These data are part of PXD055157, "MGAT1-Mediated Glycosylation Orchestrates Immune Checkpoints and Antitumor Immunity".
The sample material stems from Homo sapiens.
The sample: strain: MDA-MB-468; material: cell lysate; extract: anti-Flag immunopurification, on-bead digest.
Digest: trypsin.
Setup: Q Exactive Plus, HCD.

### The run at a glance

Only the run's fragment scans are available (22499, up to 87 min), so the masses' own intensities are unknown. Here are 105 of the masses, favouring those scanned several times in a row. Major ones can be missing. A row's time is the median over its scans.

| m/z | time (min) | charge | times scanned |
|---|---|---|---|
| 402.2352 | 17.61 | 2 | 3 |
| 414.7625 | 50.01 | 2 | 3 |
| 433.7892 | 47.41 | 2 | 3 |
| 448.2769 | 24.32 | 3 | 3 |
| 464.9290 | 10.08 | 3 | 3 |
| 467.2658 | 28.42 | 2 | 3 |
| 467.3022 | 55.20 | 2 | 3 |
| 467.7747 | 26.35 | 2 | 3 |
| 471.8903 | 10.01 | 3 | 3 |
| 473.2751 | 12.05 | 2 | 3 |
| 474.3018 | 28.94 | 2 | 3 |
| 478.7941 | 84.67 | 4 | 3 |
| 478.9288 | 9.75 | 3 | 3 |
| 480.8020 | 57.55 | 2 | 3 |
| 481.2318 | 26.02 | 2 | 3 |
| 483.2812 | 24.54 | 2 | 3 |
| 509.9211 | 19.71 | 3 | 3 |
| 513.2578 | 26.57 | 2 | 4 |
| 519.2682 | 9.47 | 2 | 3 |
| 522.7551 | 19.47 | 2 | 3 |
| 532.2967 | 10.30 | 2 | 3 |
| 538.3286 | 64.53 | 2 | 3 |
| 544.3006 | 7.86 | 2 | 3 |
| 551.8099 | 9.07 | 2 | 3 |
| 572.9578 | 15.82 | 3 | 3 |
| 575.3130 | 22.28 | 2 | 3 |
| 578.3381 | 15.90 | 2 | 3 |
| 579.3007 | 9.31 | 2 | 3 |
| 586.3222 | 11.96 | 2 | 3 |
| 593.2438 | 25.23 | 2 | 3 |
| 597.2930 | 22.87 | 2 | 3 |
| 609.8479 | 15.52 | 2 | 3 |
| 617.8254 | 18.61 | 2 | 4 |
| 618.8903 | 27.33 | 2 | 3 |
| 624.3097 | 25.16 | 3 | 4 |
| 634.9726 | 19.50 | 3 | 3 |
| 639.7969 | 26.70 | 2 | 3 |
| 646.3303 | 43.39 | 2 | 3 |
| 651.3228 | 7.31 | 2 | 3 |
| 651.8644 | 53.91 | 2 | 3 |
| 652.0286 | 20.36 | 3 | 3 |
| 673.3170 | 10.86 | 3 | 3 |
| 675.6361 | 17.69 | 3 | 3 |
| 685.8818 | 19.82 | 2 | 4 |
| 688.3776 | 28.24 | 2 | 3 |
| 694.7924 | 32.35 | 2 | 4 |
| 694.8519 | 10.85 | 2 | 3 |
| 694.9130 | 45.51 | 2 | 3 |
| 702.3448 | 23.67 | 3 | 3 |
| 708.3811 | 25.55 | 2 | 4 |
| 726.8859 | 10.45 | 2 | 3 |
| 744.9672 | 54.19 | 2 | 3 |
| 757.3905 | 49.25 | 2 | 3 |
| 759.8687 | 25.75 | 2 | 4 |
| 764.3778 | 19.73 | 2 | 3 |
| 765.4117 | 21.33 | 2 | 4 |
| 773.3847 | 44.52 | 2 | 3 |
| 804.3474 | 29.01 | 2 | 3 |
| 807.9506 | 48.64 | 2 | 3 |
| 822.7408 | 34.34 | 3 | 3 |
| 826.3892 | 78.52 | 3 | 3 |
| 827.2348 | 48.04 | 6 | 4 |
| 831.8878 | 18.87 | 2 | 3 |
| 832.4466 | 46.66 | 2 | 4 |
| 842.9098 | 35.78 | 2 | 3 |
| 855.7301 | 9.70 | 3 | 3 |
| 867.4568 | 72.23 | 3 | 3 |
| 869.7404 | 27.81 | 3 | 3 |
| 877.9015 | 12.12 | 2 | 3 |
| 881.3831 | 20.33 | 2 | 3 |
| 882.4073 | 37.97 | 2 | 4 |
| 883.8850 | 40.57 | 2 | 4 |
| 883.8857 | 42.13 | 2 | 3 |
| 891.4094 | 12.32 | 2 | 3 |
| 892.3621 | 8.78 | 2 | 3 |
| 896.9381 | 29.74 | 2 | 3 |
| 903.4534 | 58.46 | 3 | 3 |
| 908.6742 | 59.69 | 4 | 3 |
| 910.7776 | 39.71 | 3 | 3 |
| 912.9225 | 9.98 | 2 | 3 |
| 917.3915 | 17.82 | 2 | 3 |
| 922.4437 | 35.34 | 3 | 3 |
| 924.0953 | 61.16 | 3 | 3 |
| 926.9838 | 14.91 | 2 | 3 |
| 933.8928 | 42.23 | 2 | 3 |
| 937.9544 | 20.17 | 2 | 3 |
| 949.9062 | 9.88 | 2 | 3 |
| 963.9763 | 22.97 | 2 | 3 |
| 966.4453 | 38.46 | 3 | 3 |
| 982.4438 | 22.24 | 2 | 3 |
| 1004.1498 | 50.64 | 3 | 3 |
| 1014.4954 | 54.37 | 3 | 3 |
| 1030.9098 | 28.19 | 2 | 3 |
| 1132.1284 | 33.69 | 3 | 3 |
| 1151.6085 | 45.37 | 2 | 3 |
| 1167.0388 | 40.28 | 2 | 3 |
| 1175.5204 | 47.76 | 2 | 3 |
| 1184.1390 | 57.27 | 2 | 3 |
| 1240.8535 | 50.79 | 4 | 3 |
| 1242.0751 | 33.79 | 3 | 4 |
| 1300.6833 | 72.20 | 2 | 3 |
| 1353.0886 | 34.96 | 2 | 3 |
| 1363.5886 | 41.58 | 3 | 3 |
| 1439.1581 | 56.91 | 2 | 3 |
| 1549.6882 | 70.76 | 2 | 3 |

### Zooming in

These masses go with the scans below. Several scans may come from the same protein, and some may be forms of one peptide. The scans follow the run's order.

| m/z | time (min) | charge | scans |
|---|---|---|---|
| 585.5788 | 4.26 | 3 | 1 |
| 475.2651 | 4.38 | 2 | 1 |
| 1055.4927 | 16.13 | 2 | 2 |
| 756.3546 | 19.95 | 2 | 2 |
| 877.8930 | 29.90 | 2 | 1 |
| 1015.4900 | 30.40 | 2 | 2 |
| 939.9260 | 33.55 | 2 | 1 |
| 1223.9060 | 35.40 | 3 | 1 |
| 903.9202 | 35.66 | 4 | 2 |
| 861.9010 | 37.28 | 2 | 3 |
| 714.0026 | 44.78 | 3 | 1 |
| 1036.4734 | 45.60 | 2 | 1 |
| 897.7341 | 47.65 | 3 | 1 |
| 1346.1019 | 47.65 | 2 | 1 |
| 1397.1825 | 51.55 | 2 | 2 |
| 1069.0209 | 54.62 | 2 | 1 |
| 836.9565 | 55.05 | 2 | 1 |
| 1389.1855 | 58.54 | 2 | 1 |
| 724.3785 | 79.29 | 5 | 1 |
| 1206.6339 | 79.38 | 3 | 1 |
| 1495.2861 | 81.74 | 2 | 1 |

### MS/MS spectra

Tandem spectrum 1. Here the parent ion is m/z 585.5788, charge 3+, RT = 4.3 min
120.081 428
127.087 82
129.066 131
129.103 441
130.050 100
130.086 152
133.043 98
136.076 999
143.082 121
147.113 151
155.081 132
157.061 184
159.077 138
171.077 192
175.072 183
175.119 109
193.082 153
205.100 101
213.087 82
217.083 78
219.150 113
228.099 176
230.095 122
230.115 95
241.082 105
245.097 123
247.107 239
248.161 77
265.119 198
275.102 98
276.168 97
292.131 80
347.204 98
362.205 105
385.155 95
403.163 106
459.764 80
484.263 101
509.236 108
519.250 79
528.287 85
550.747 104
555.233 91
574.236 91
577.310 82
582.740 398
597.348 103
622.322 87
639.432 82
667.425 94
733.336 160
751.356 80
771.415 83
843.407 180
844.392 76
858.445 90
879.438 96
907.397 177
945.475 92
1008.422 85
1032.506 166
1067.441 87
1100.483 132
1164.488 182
Leading candidate: [Acetyl]-AMTGSTPC[Carbamidomethyl]SSM[Oxidation]SNHTK, 98%
Protein: Serine/threonine-protein kinase 38 (STK38, Q15208)
Assigned peaks:
129.103	y1-H2O
130.086	y1-NH3
133.043	imm C(cam)
147.113	y1
245.097	b2
248.161	y2
385.155	b4-H2O
403.163	b4
550.747	y10-CH4SO++
574.236	y10-NH3++
582.740	y10++
733.336	y6
907.397	y8
1067.441	y9
1100.483	y10-CH4SO
1164.488	y10

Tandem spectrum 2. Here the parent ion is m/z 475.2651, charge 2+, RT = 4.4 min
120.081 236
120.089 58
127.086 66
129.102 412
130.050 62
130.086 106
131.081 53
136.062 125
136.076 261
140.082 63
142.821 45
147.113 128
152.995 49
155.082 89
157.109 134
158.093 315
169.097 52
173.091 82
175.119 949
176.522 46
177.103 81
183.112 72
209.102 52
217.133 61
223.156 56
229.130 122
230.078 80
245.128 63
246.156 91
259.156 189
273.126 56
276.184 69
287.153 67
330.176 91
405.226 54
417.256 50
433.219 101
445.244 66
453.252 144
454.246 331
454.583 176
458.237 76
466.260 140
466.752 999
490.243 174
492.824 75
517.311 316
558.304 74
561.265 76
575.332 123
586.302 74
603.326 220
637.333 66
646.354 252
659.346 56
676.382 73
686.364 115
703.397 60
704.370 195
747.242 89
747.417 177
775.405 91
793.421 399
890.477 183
Leading candidate: RFEGLTAR, 99%
Protein: Serine/threonine-protein kinase 38 (STK38, Q15208)
Assigned peaks:
120.081	imm F
155.082	internal TA-H2O
157.109	y1-H2O
158.093	y1-NH3
173.091	internal TA
175.119	y1
229.130	y2-NH3
246.156	y2
259.156	y5++
276.184	a2
287.153	b2-NH3
330.176	y3-NH3
405.226	a3
433.219	b3
466.260	precursor-H2O++
466.752	precursor-NH3++
490.243	b4
517.311	y5
575.332	a5
586.302	b5-NH3
603.326	b5
646.354	y6
676.382	a6
686.364	b6-H2O
704.370	b6
747.417	a7
775.405	b7
793.421	y7

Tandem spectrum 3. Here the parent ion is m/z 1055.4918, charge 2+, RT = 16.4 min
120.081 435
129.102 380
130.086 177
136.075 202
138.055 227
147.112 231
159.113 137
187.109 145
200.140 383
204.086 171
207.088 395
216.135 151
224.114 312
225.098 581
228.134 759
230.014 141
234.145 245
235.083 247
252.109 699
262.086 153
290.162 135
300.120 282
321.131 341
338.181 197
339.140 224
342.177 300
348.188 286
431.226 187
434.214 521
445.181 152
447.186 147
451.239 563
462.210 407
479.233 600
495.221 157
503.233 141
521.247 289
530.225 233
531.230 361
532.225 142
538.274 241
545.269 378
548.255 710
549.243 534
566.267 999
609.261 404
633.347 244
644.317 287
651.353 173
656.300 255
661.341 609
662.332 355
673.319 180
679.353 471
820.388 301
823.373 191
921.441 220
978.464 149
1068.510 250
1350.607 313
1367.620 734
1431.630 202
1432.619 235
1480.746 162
Leading candidate: NLNHSLPSDFTFQNM[Oxidation]NSK, 99%
Protein: Serine/threonine-protein kinase 38 (STK38, Q15208)
Assigned peaks:
120.081	imm F
129.102	y1-H2O
130.086	y1-NH3
147.112	y1
200.140	a2
207.088	internal HS-H2O
216.135	y2-H2O
224.114	internal NH-CO
225.098	internal HS
228.134	b2
234.145	y2
252.109	internal NH
262.086	internal NM[Oxidation]
300.120	internal PSD
321.131	internal NHS-H2O
338.181	internal HSL
339.140	internal NHS
342.177	b3
348.188	y3
431.226	y4-CH4SO
447.186	internal PSDF
451.239	a4
462.210	b4-NH3
479.233	b4
495.221	y4
538.274	a5
545.269	y5-CH4SO
548.255	b5-H2O
549.243	b5-NH3
566.267	b5
609.261	y5
651.353	a6
661.341	b6-H2O
662.332	b6-NH3
679.353	b6
820.388	y7-CH4SO
921.441	y8-CH4SO
978.464	b9
1068.510	y9-CH4SO
1367.620	y12-CH4SO
1431.630	y12

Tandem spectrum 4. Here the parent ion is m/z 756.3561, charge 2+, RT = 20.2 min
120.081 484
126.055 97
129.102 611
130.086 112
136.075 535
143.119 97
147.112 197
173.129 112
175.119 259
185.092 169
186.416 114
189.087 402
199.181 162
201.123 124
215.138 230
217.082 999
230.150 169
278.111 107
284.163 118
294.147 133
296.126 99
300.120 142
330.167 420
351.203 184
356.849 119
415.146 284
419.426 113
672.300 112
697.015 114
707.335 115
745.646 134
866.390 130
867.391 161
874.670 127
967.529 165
Leading candidate: unidentified

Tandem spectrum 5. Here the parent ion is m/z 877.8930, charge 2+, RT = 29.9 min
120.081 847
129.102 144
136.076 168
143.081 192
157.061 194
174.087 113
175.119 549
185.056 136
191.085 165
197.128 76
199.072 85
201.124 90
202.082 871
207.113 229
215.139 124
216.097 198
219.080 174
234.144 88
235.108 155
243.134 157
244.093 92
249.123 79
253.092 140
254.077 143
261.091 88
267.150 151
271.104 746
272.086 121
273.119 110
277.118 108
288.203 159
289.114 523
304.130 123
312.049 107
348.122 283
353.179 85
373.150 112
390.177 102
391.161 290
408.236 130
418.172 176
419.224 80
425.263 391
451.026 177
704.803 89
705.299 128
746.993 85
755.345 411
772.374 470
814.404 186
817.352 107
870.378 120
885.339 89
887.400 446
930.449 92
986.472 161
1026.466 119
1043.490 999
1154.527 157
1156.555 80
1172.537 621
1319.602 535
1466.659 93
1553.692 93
Leading candidate: SNSFFEGVDW[Dioxidation]EHIR, 90%
Protein: Serine/threonine-protein kinase 38 (STK38, Q15208)
Assigned peaks:
120.081	imm F
174.087	a2
175.119	y1
185.056	b2-NH3
202.082	b2
207.113	internal SF-CO
235.108	internal SF
249.123	internal FE-CO
271.104	b3-H2O
272.086	b3-NH3
277.118	internal FE
288.203	y2
289.114	b3
348.122	internal W[Dioxidation]E
408.236	y3-NH3
418.172	b4-H2O
425.263	y3
755.345	y5-NH3
772.374	y5
870.378	y6-NH3
887.400	y6
986.472	y7
1026.466	y8-NH3
1043.490	y8
1154.527	y9-H2O
1172.537	y9
1319.602	y10
1466.659	y11
1553.692	y12

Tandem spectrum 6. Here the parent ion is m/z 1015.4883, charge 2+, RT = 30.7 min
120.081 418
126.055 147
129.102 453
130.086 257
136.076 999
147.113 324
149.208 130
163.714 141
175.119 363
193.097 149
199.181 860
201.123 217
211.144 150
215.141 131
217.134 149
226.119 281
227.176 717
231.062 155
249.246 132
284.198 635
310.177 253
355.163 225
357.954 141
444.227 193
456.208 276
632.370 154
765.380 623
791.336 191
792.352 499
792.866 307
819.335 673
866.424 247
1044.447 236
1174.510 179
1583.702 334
Leading candidate: LIGYPPFC[Carbamidomethyl]SETPQETYK, 90%
Protein: Serine/threonine-protein kinase 38 (STK38, Q15208)
Assigned peaks:
120.081	imm F
129.102	y1-H2O
130.086	y1-NH3
136.076	imm Y
147.113	y1
199.181	a2
226.119	internal PQ
227.176	b2
284.198	b3
310.177	y2
355.163	internal PQE
456.208	internal ETPQ
765.380	y6
792.352	y13++
866.424	y7
1583.702	y13

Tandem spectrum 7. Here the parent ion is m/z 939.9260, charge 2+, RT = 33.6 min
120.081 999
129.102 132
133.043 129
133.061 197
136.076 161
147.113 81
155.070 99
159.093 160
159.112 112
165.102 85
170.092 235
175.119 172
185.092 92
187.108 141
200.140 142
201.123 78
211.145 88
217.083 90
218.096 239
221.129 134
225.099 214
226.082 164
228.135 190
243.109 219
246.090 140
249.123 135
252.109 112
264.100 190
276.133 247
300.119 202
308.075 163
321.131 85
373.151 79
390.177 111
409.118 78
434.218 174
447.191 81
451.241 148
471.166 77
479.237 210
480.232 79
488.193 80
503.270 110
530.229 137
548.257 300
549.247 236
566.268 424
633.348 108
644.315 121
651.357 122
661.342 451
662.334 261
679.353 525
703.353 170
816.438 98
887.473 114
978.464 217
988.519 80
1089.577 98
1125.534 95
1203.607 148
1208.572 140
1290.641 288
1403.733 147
Against scan 3, the neutral mass is about 231.13 Da lighter. Recurring here: that scan's b2, b4, b5, b6 and b9.
Leading candidate: NLNHSLPSDFTFQNMN, 99%
Protein: Serine/threonine-protein kinase 38 (STK38, Q15208)
Assigned peaks:
120.081	imm F
133.061	y1
185.092	internal PS
200.140	a2
201.123	internal SL
211.145	internal LP
221.129	internal FT-CO
225.099	internal HS
228.135	b2
243.109	internal QN
246.090	y2-H2O
249.123	internal FT
252.109	internal NH
264.100	y2
276.133	internal FQ
300.119	internal PSD
390.177	internal FQN
447.191	internal PSDF
451.241	a4
479.237	b4
488.193	y4-H2O
548.257	b5-H2O
549.247	b5-NH3
566.268	b5
651.357	a6
661.342	b6-H2O
679.353	b6
978.464	b9
1125.534	b10
1208.572	b11-H2O

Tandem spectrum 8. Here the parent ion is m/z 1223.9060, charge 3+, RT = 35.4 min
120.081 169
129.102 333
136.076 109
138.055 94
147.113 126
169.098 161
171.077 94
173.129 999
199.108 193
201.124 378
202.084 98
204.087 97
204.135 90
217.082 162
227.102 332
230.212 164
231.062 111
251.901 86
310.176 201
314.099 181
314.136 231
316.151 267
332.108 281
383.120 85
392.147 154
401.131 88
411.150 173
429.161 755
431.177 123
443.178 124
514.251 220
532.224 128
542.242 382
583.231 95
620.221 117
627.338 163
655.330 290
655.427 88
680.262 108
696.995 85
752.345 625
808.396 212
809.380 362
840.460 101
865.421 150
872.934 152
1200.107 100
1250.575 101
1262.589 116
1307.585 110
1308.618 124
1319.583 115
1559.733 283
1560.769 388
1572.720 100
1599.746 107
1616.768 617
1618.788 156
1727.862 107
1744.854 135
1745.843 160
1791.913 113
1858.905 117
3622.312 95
Leading candidate: SIDDTSNFDEFPESDILKPTVATSNH[Carbamidomethyl]PETDYK, 35%
Protein: Serine/threonine-protein kinase 38 (STK38, Q15208), if the peptide is right
Assigned peaks:
120.081	imm F
129.102	y1-H2O
136.076	imm Y
147.113	y1
173.129	a2
201.124	b2
310.176	y2
314.099	internal DDT-H2O
314.136	internal PES
316.151	b3
332.108	internal DDT
392.147	internal FDE
429.161	internal PESD
431.177	b4
443.178	internal PETD
532.224	b5
542.242	internal PESDI
655.330	internal PESDIL
752.345	y6
872.934	y15++
1319.583	y11
1572.720	b28++
1599.746	y14-NH3
1616.768	y14
1744.854	y15
1745.843	y15 13C

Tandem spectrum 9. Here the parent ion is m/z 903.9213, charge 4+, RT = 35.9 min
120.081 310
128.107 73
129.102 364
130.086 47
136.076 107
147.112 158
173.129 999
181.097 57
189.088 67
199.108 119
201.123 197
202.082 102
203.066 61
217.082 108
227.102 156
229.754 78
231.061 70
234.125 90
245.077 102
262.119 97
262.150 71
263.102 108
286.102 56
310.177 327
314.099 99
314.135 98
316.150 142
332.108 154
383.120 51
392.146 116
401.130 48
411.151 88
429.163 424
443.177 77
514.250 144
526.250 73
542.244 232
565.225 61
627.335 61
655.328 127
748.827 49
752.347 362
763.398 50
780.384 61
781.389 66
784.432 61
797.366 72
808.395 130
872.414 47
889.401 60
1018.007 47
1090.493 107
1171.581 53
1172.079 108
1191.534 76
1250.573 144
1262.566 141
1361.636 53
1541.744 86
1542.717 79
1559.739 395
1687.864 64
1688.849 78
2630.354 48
Leading candidate: SIDDTSNFDEFPESDILKPTVATSNHPETDYK, 90%
Protein: Serine/threonine-protein kinase 38 (STK38, Q15208)
Assigned peaks:
120.081	imm F
129.102	y1-H2O
130.086	y1-NH3
136.076	imm Y
147.112	y1
173.129	a2
181.097	internal PT-H2O
189.088	internal TS
199.108	internal PT
201.123	b2
202.082	internal SN
203.066	internal SD
217.082	internal DT
227.102	internal PE
231.061	internal DD
234.125	internal NF-CO
245.077	internal DE
262.119	internal NF
263.102	internal FD
310.177	y2
314.099	internal DDT-H2O
314.135	internal PES
316.150	b3
332.108	internal DDT
392.146	internal FDE
429.163	internal PESD
443.177	internal PETD
526.250	y4
542.244	internal PESDI
655.328	internal PESDIL
752.347	y6
781.389	y21+++
889.401	y7
1090.493	y9
1171.581	y21++
1172.079	y21++ 13C
1191.534	y10
1262.566	y11
1361.636	y12
1541.744	y14-H2O
1542.717	y14-NH3
1559.739	y14

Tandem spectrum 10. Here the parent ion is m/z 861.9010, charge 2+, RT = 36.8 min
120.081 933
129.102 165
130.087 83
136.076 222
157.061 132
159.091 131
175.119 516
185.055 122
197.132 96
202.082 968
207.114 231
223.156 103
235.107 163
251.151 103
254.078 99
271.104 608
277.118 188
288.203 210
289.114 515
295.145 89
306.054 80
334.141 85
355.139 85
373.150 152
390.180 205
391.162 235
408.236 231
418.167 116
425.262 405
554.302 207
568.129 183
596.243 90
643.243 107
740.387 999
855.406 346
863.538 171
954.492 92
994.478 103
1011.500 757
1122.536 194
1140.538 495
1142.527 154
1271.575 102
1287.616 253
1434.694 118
Against scan 5, this peptide measures about 31.98 Da lighter. Recurring here: scan 5's b2, b3, y1, y2 and y3. Moved by the same mass: scan 5's y5 to 740.387, y6 to 855.406, y7 to 954.492, y8 to 1011.500, y9 to 1140.538.
Leading candidate: SNSFFEGVDWEHIR, 99%
Protein: Serine/threonine-protein kinase 38 (STK38, Q15208)
Assigned peaks:
120.081	imm F
159.091	imm W
175.119	y1
185.055	b2-NH3
202.082	b2
207.114	internal SF-CO
223.156	internal HI-CO
235.107	internal SF
251.151	internal HI
271.104	b3-H2O
277.118	internal FE
288.203	y2
289.114	b3
295.145	internal FF
334.141	internal FEG
408.236	y3-NH3
418.167	b4-H2O
425.262	y3
554.302	y4
740.387	y5
855.406	y6
954.492	y7
994.478	y8-NH3
1011.500	y8
1122.536	y9-H2O
1140.538	y9
1287.616	y10
1434.694	y11

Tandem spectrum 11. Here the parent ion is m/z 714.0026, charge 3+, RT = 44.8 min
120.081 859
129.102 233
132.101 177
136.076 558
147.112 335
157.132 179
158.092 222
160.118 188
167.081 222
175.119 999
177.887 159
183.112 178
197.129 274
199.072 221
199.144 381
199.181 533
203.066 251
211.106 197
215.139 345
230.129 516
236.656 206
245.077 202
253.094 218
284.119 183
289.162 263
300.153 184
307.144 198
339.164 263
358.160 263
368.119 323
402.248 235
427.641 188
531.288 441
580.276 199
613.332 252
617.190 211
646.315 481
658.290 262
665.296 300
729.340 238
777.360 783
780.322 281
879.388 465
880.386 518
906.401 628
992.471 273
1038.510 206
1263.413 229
Leading candidate: DPTVHDDVLELEMDELNR, 99%
Protein: DNA-dependent protein kinase catalytic subunit (PRKDC, P78527)
Assigned peaks:
158.092	y1-NH3
175.119	y1
289.162	y2
358.160	internal DEL
368.119	internal HDD
402.248	y3
531.288	y4
646.315	y5
665.296	b6
729.340	y12-H2O++
777.360	y6
780.322	b7
879.388	b8
880.386	b8 13C
906.401	y7
992.471	b9

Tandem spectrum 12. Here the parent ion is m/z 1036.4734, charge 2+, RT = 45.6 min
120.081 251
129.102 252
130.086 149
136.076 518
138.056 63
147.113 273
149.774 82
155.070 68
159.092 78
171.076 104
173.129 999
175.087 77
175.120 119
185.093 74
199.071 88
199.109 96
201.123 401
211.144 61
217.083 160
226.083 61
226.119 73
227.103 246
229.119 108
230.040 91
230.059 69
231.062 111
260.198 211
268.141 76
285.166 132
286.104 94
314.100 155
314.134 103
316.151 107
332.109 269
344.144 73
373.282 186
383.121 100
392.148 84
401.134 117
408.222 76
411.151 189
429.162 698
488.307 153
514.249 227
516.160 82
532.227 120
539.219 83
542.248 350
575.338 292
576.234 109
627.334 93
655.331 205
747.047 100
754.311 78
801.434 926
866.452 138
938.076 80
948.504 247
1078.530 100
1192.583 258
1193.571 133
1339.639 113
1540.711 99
Against scan 9, this peptide measures about 1540.72 Da lighter. The peaks in common include that scan's b2, b3 and y1.
Leading candidate: SIDDTSNFDEFPESDILK, 99%
Protein: Serine/threonine-protein kinase 38 (STK38, Q15208)
Assigned peaks:
120.081	imm F
129.102	y1-H2O
130.086	y1-NH3
147.113	y1
173.129	a2
199.071	internal DT-H2O
199.109	internal PE-CO
201.123	b2
217.083	internal DT
227.103	internal PE
229.119	internal ID
231.062	internal DD
260.198	y2
314.100	internal DDT-H2O
314.134	internal PES
316.151	b3
332.109	internal DDT
344.144	internal IDD
373.282	y3
392.148	internal FDE
429.162	internal PESD
488.307	y4
532.227	b5
542.248	internal PESDI
575.338	y5
655.331	internal PESDIL
801.434	y7
948.504	y8
1192.583	y10
1339.639	y11
1540.711	y13

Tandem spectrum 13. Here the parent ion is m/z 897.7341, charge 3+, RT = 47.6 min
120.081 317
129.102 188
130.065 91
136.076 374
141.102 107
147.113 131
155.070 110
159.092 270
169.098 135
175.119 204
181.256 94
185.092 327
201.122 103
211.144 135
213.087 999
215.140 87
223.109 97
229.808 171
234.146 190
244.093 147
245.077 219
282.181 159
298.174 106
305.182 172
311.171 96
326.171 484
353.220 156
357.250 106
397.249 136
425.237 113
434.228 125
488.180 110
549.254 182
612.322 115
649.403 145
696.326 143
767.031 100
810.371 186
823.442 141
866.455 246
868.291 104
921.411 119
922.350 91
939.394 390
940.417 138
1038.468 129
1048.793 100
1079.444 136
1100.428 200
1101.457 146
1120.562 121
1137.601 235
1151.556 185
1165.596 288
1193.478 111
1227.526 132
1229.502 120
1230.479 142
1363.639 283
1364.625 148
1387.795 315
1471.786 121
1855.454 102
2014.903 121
Leading candidate: APLATGEDDDDEVPDLVENFDEASK, 99%
Protein: Transcription factor BTF3 (BTF3, P20290)
Assigned peaks:
120.081	imm F
129.102	y1-H2O
141.102	a2
147.113	y1
169.098	b2
234.146	y2
282.181	b3
305.182	y3
326.171	internal EVP
353.220	b4
425.237	internal VPDL
434.228	y4
549.254	y5
696.326	y6
810.371	y7
921.411	y8-H2O
939.394	y8
1038.468	y9
1100.428	b11
1151.556	y10
1229.502	b12
1363.639	y12

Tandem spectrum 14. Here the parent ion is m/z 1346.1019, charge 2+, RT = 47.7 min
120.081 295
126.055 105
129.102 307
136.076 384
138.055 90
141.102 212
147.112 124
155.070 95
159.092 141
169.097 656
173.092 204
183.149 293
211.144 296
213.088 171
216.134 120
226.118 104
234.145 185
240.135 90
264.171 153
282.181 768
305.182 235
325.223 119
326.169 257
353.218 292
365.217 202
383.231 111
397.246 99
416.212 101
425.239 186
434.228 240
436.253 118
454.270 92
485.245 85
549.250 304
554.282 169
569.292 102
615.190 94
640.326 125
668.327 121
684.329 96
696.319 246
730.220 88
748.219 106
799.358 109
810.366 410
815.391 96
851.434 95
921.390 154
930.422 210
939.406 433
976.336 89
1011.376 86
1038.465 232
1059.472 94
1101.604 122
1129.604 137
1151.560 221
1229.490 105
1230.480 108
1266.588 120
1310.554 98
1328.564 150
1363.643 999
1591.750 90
Same neutral mass as scan 13, in a different charge state and at about the same time. Shared peaks include that scan's y4, y5, y6, y7, y8, y9, y10 and y12.
Leading candidate: APLATGEDDDDEVPDLVENFDEASK, 99%
Protein: Transcription factor BTF3 (BTF3, P20290)
Assigned peaks:
120.081	imm F
129.102	y1-H2O
141.102	a2
147.112	y1
169.097	b2
173.092	internal AT
183.149	internal PL-CO
211.144	internal PL
213.088	internal PD
216.134	y2-H2O
234.145	y2
264.171	b3-H2O
282.181	b3
305.182	y3
325.223	a4
326.169	internal EVP
353.218	b4
383.231	internal PLAT
416.212	y4-H2O
425.239	internal VPDL
434.228	y4
436.253	b5-H2O
454.270	b5
549.250	y5
554.282	internal PDLVE
569.292	internal PLATGE
640.326	b7
668.327	internal PDLVEN
696.319	y6
810.366	y7
921.390	y8-H2O
939.406	y8
1038.465	y9
1151.560	y10
1229.490	b12
1266.588	y11
1310.554	y24++
1328.564	b13
1363.643	y12
1591.750	y14

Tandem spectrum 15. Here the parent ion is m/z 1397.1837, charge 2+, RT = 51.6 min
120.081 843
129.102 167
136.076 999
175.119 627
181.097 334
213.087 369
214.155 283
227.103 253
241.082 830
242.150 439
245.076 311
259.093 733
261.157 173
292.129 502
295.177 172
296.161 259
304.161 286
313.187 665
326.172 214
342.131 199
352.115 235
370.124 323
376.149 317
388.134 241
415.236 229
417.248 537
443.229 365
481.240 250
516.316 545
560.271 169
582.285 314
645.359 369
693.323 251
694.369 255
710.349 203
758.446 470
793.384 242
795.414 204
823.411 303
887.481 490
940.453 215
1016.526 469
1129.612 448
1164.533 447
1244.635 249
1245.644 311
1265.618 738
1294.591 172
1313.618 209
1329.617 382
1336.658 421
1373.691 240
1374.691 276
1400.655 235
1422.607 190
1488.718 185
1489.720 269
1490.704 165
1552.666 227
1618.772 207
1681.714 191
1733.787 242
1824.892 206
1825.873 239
Leading candidate: QLAFSTVGTPDYIAPEVFM[Oxidation]QTGYNK, 90%
Protein: Serine/threonine-protein kinase 38 (STK38, Q15208)
Assigned peaks:
120.081	imm F
129.102	y1-H2O
136.076	imm Y
214.155	a2
242.150	b2
261.157	y2
295.177	b3-H2O
296.161	b3-NH3
313.187	b3
326.172	internal PEV
376.149	internal PDY
443.229	b4-NH3
481.240	y4
560.271	internal PDYIA
582.285	y5
693.323	y6-NH3
710.349	y6
793.384	y7-CH4SO
940.453	y8-CH4SO
1265.618	y11-CH4SO
1329.617	y11
1336.658	y12-CH4SO
1400.655	y12
1824.892	y16-CH4SO

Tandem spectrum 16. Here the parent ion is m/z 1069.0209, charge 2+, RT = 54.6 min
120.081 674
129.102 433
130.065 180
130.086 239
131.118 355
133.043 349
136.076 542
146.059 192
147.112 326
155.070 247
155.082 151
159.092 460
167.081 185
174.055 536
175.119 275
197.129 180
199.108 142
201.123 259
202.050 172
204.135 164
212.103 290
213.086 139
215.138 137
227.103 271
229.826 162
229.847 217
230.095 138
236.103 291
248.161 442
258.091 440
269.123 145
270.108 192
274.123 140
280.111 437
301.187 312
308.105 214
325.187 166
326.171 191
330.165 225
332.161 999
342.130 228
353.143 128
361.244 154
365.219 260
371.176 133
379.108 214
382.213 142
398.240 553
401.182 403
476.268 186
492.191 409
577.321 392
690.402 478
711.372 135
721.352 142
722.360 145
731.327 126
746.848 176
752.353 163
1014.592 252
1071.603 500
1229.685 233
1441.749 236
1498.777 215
Leading candidate: IW[Dioxidation]C[Carbamidomethyl]FGPDGTGPNILTDITK, 90%
Protein: Elongation factor 2 (EEF2, P13639)
Assigned peaks:
120.081	imm F
129.102	y1-H2O
130.086	y1-NH3
133.043	imm C(cam)
147.112	y1
159.092	imm W
248.161	y2
269.123	internal GPN
270.108	internal GPD
325.187	internal PNI
330.165	internal LTD
332.161	b2
361.244	y3
476.268	y4
492.191	b3
577.321	y5
690.402	y6
1014.592	y9
1071.603	y10
1229.685	y12
1441.749	y14
1498.777	y15

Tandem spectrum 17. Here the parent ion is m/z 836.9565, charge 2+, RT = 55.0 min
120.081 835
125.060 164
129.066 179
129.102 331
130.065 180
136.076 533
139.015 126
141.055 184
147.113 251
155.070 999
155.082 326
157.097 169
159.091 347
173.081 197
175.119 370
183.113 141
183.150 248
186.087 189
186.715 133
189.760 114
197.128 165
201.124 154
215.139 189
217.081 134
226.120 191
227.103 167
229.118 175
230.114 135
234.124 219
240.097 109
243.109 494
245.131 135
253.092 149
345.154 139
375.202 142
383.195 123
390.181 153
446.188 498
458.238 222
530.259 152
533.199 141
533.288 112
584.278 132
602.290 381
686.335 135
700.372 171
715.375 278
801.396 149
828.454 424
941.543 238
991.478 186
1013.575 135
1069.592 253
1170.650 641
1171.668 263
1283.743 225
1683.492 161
Leading candidate: GANFLTQILLRPGASD, 99%
Protein: Dolichol-phosphate mannosyltransferase subunit 1 (DPM1, O60762)
Assigned peaks:
120.081	imm F
129.066	b2
226.120	internal PGA
243.109	b3
375.202	internal NFL
390.181	b4
446.188	y5
584.278	y6-H2O
602.290	y6
715.375	y7
828.454	y8
941.543	y9
1069.592	y10
1170.650	y11
1283.743	y12

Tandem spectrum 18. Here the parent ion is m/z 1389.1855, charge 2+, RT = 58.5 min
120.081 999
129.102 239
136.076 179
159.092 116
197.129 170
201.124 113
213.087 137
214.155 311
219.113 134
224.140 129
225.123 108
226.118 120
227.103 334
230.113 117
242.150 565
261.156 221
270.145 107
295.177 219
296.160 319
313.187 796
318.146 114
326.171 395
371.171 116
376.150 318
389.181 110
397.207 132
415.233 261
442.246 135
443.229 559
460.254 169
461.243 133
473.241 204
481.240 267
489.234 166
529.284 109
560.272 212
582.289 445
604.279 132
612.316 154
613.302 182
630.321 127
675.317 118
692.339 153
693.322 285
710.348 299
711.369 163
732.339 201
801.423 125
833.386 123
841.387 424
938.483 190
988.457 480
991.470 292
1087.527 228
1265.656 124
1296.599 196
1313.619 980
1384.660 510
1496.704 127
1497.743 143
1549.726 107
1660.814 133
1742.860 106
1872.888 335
Compared with scan 15, this peptide measures about 16.00 Da lighter. Recurring here: that scan's b2, b3, y2, y4, y5 and y6. Shifted by that mass: scan 15's y11 to 1313.619, y12 to 1384.660.
Leading candidate: QLAFSTVGTPDYIAPEVFMQTGYNK, 99%
Protein: Serine/threonine-protein kinase 38 (STK38, Q15208)
Assigned peaks:
120.081	imm F
129.102	y1-H2O
136.076	imm Y
201.124	internal TV
213.087	internal PD
214.155	a2
219.113	internal AF
224.140	b2-H2O
225.123	b2-NH3
227.103	internal PE
230.113	internal QT
242.150	b2
261.156	y2
295.177	b3-H2O
296.160	b3-NH3
313.187	b3
326.171	internal PEV
376.150	internal PDY
397.207	internal APEV
442.246	b4-H2O
443.229	b4-NH3
460.254	b4
473.241	internal PEVF
481.240	y4
489.234	internal PDYI
560.272	internal PDYIA
582.289	y5
604.279	internal PEVFM
630.321	b6-H2O
692.339	y6-H2O
693.322	y6-NH3
710.348	y6
732.339	internal PEVFMQ
841.387	y7
988.457	y8
1087.527	y9
1296.599	y11-NH3
1313.619	y11
1384.660	y12
1497.743	y13
1660.814	y14
1872.888	y16

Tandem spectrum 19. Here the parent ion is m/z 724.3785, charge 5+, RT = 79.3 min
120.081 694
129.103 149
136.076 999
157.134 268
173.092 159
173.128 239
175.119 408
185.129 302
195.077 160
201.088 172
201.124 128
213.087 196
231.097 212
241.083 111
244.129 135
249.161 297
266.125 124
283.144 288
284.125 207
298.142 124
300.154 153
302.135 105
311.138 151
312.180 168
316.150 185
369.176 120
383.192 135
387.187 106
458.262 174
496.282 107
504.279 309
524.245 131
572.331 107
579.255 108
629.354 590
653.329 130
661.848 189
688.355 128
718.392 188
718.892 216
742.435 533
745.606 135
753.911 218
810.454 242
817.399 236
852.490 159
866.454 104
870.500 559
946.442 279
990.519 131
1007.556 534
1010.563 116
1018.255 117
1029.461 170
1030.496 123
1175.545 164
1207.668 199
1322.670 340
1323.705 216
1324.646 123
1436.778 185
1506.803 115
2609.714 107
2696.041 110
Leading candidate: KDTLTEEETQFYIAETVLAIDSIHQLGFIHR, 99%
Protein: Serine/threonine-protein kinase 38 (STK38, Q15208)
Assigned peaks:
120.081	imm F
136.076	imm Y
157.134	internal IA-CO
173.092	b3++
173.128	internal TV-CO
175.119	y1
185.129	internal IA
201.088	internal AE
201.124	internal TV
213.087	internal TE-H2O
231.097	internal TE
244.129	b2
266.125	internal HQ
283.144	internal FY-CO
284.125	internal AET-H2O
298.142	internal IDS-H2O
300.154	internal AID
302.135	internal AET
311.138	internal FY
312.180	y2
316.150	internal IDS
387.187	internal AIDS
458.262	b4
504.279	y8++
524.245	b9++
572.331	y4
629.354	y5
653.329	y11-NH3++
661.848	y11++
688.355	b6
718.392	y12++
718.892	y12++ 13C
742.435	y6
753.911	y13++
810.454	y14++
817.399	b7
870.500	y7
946.442	b8
990.519	y8-NH3
1007.556	y8
1010.563	y18++
1029.461	b9-H2O
1175.545	b10
1207.668	y10
1506.803	y13

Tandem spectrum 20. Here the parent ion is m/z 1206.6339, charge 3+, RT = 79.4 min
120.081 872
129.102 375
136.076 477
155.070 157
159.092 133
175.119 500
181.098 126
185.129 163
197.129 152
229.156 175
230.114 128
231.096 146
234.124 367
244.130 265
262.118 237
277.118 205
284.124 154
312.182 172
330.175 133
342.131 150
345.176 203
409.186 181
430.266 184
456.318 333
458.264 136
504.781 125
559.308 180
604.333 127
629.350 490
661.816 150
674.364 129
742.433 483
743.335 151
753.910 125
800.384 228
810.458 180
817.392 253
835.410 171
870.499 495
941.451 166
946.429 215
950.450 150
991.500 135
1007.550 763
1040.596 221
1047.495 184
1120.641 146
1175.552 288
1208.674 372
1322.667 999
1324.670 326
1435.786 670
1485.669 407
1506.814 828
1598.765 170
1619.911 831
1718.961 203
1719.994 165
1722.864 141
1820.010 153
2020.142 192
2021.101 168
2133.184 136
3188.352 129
The same neutral mass as scan 19, at another charge and at about the same time. Recurring here: that scan's y2, y5, y6, y7, y8, y13, y13++ and y14++.
Leading candidate: KDTLTEEETQFYIAETVLAIDSIHQLGFIHR, 90%
Protein: Serine/threonine-protein kinase 38 (STK38, Q15208)
Assigned peaks:
120.081	imm F
136.076	imm Y
175.119	y1
185.129	internal IA
230.114	internal TQ
231.096	internal TE
244.130	b2
312.182	y2
345.176	b3
430.266	a4
458.264	b4
559.308	b5
604.333	y10++
629.350	y5
661.816	b11++
742.433	y6
743.335	b12++
753.910	y13++
810.458	y14++
817.392	b7
835.410	b14++
870.499	y7
941.451	b16-H2O++
946.429	b8
950.450	b16++
1007.550	y8
1047.495	b9
1120.641	y9
1175.552	b10
1435.786	y12
1485.669	b12
1506.814	y13
1598.765	b13
1619.911	y14
1718.961	y15
1820.010	y16
2133.184	y19

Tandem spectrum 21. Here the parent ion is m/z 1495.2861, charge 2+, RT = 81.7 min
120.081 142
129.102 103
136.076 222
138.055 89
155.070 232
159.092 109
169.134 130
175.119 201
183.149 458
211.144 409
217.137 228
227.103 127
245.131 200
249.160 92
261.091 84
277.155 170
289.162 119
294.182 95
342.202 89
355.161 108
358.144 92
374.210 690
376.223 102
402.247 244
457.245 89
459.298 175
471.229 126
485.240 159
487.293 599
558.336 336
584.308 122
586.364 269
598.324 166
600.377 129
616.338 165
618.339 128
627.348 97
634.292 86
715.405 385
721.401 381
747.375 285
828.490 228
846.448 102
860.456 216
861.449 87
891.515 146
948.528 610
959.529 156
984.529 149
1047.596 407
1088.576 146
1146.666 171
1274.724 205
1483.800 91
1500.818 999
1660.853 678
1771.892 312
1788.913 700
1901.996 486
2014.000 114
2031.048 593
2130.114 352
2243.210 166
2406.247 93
Leading candidate: LMEPIYLVEIQC[Carbamidomethyl]PEQVVGGIYGVLNR, 99%
Protein: Elongation factor 2 (EEF2, P13639)
Assigned peaks:
136.076	imm Y
175.119	y1
183.149	internal PI-CO
211.144	internal PI
217.137	a2
227.103	internal EP
245.131	b2
249.160	internal IY-CO
261.091	internal ME
277.155	internal IY
289.162	y2
342.202	internal LVE
355.161	internal PEQ
358.144	internal MEP
374.210	internal PIY
376.223	internal YLV
402.247	y3
471.229	b4
487.293	internal PIYL
558.336	y5
584.308	b5
586.364	internal PIYLV
715.405	internal PIYLVE
721.401	y6
747.375	b6
860.456	b7
891.515	y8
948.528	y9
959.529	b8
1047.596	y10
1088.576	b9
1146.666	y11
1274.724	y12
1483.800	y14-NH3
1500.818	y14
1660.853	y15
1771.892	y16-NH3
1788.913	y16
1901.996	y17
2014.000	y18-NH3
2031.048	y18
2130.114	y19
2243.210	y20
2406.247	y21

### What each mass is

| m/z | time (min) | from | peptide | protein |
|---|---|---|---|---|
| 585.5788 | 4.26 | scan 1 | [Acetyl]-AMTGSTPC[Carbamidomethyl]SSM[Oxidation]SNHTK | STK38 |
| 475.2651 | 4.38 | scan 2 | RFEGLTAR | STK38 |
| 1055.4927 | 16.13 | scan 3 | NLNHSLPSDFTFQNM[Oxidation]NSK | STK38 |
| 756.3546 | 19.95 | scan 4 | no label | - |
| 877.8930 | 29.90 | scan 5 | SNSFFEGVDW[Dioxidation]EHIR | STK38 |
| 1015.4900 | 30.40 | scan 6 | LIGYPPFC[Carbamidomethyl]SETPQETYK | STK38 |
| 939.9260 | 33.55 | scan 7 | NLNHSLPSDFTFQNMN | STK38 |
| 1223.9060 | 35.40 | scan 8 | SIDDTSNFDEFPESDILKPTVATSNH[Carbamidomethyl]PETDYK (only a guess) | STK38, if the peptide is right |
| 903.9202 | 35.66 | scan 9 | SIDDTSNFDEFPESDILKPTVATSNHPETDYK | STK38 |
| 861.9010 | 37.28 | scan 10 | SNSFFEGVDWEHIR | STK38 |
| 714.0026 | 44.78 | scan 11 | DPTVHDDVLELEMDELNR | PRKDC |
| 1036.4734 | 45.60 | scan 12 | SIDDTSNFDEFPESDILK | STK38 |
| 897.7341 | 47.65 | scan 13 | APLATGEDDDDEVPDLVENFDEASK | BTF3 |
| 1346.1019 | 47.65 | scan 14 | APLATGEDDDDEVPDLVENFDEASK | BTF3 |
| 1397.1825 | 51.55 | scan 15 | QLAFSTVGTPDYIAPEVFM[Oxidation]QTGYNK | STK38 |
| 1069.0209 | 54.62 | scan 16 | IW[Dioxidation]C[Carbamidomethyl]FGPDGTGPNILTDITK | EEF2 |
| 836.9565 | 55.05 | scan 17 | GANFLTQILLRPGASD | DPM1 |
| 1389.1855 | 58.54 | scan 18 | QLAFSTVGTPDYIAPEVFMQTGYNK | STK38 |
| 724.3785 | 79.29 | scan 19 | KDTLTEEETQFYIAETVLAIDSIHQLGFIHR | STK38 |
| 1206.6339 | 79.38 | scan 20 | KDTLTEEETQFYIAETVLAIDSIHQLGFIHR | STK38 |
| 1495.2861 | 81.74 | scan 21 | LMEPIYLVEIQC[Carbamidomethyl]PEQVVGGIYGVLNR | EEF2 |

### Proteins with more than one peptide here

- Scans 1, 2, 3, 5, 6, 7, 9, 10, 12, 15, 18, 19 and 20: 10 peptides of Serine/threonine-protein kinase 38 (STK38, Q15208). These scans cover residues 2-17, 181-211, 248-265, 277-301, 316-332, 378-391, 403-434 and 447-454 of its 465 residues. Scan 8 may belong here too.
- Scans 16 and 21: 2 peptides of Elongation factor 2 (EEF2, P13639). These scans cover residues 649-667 and 740-765 of its 858 residues.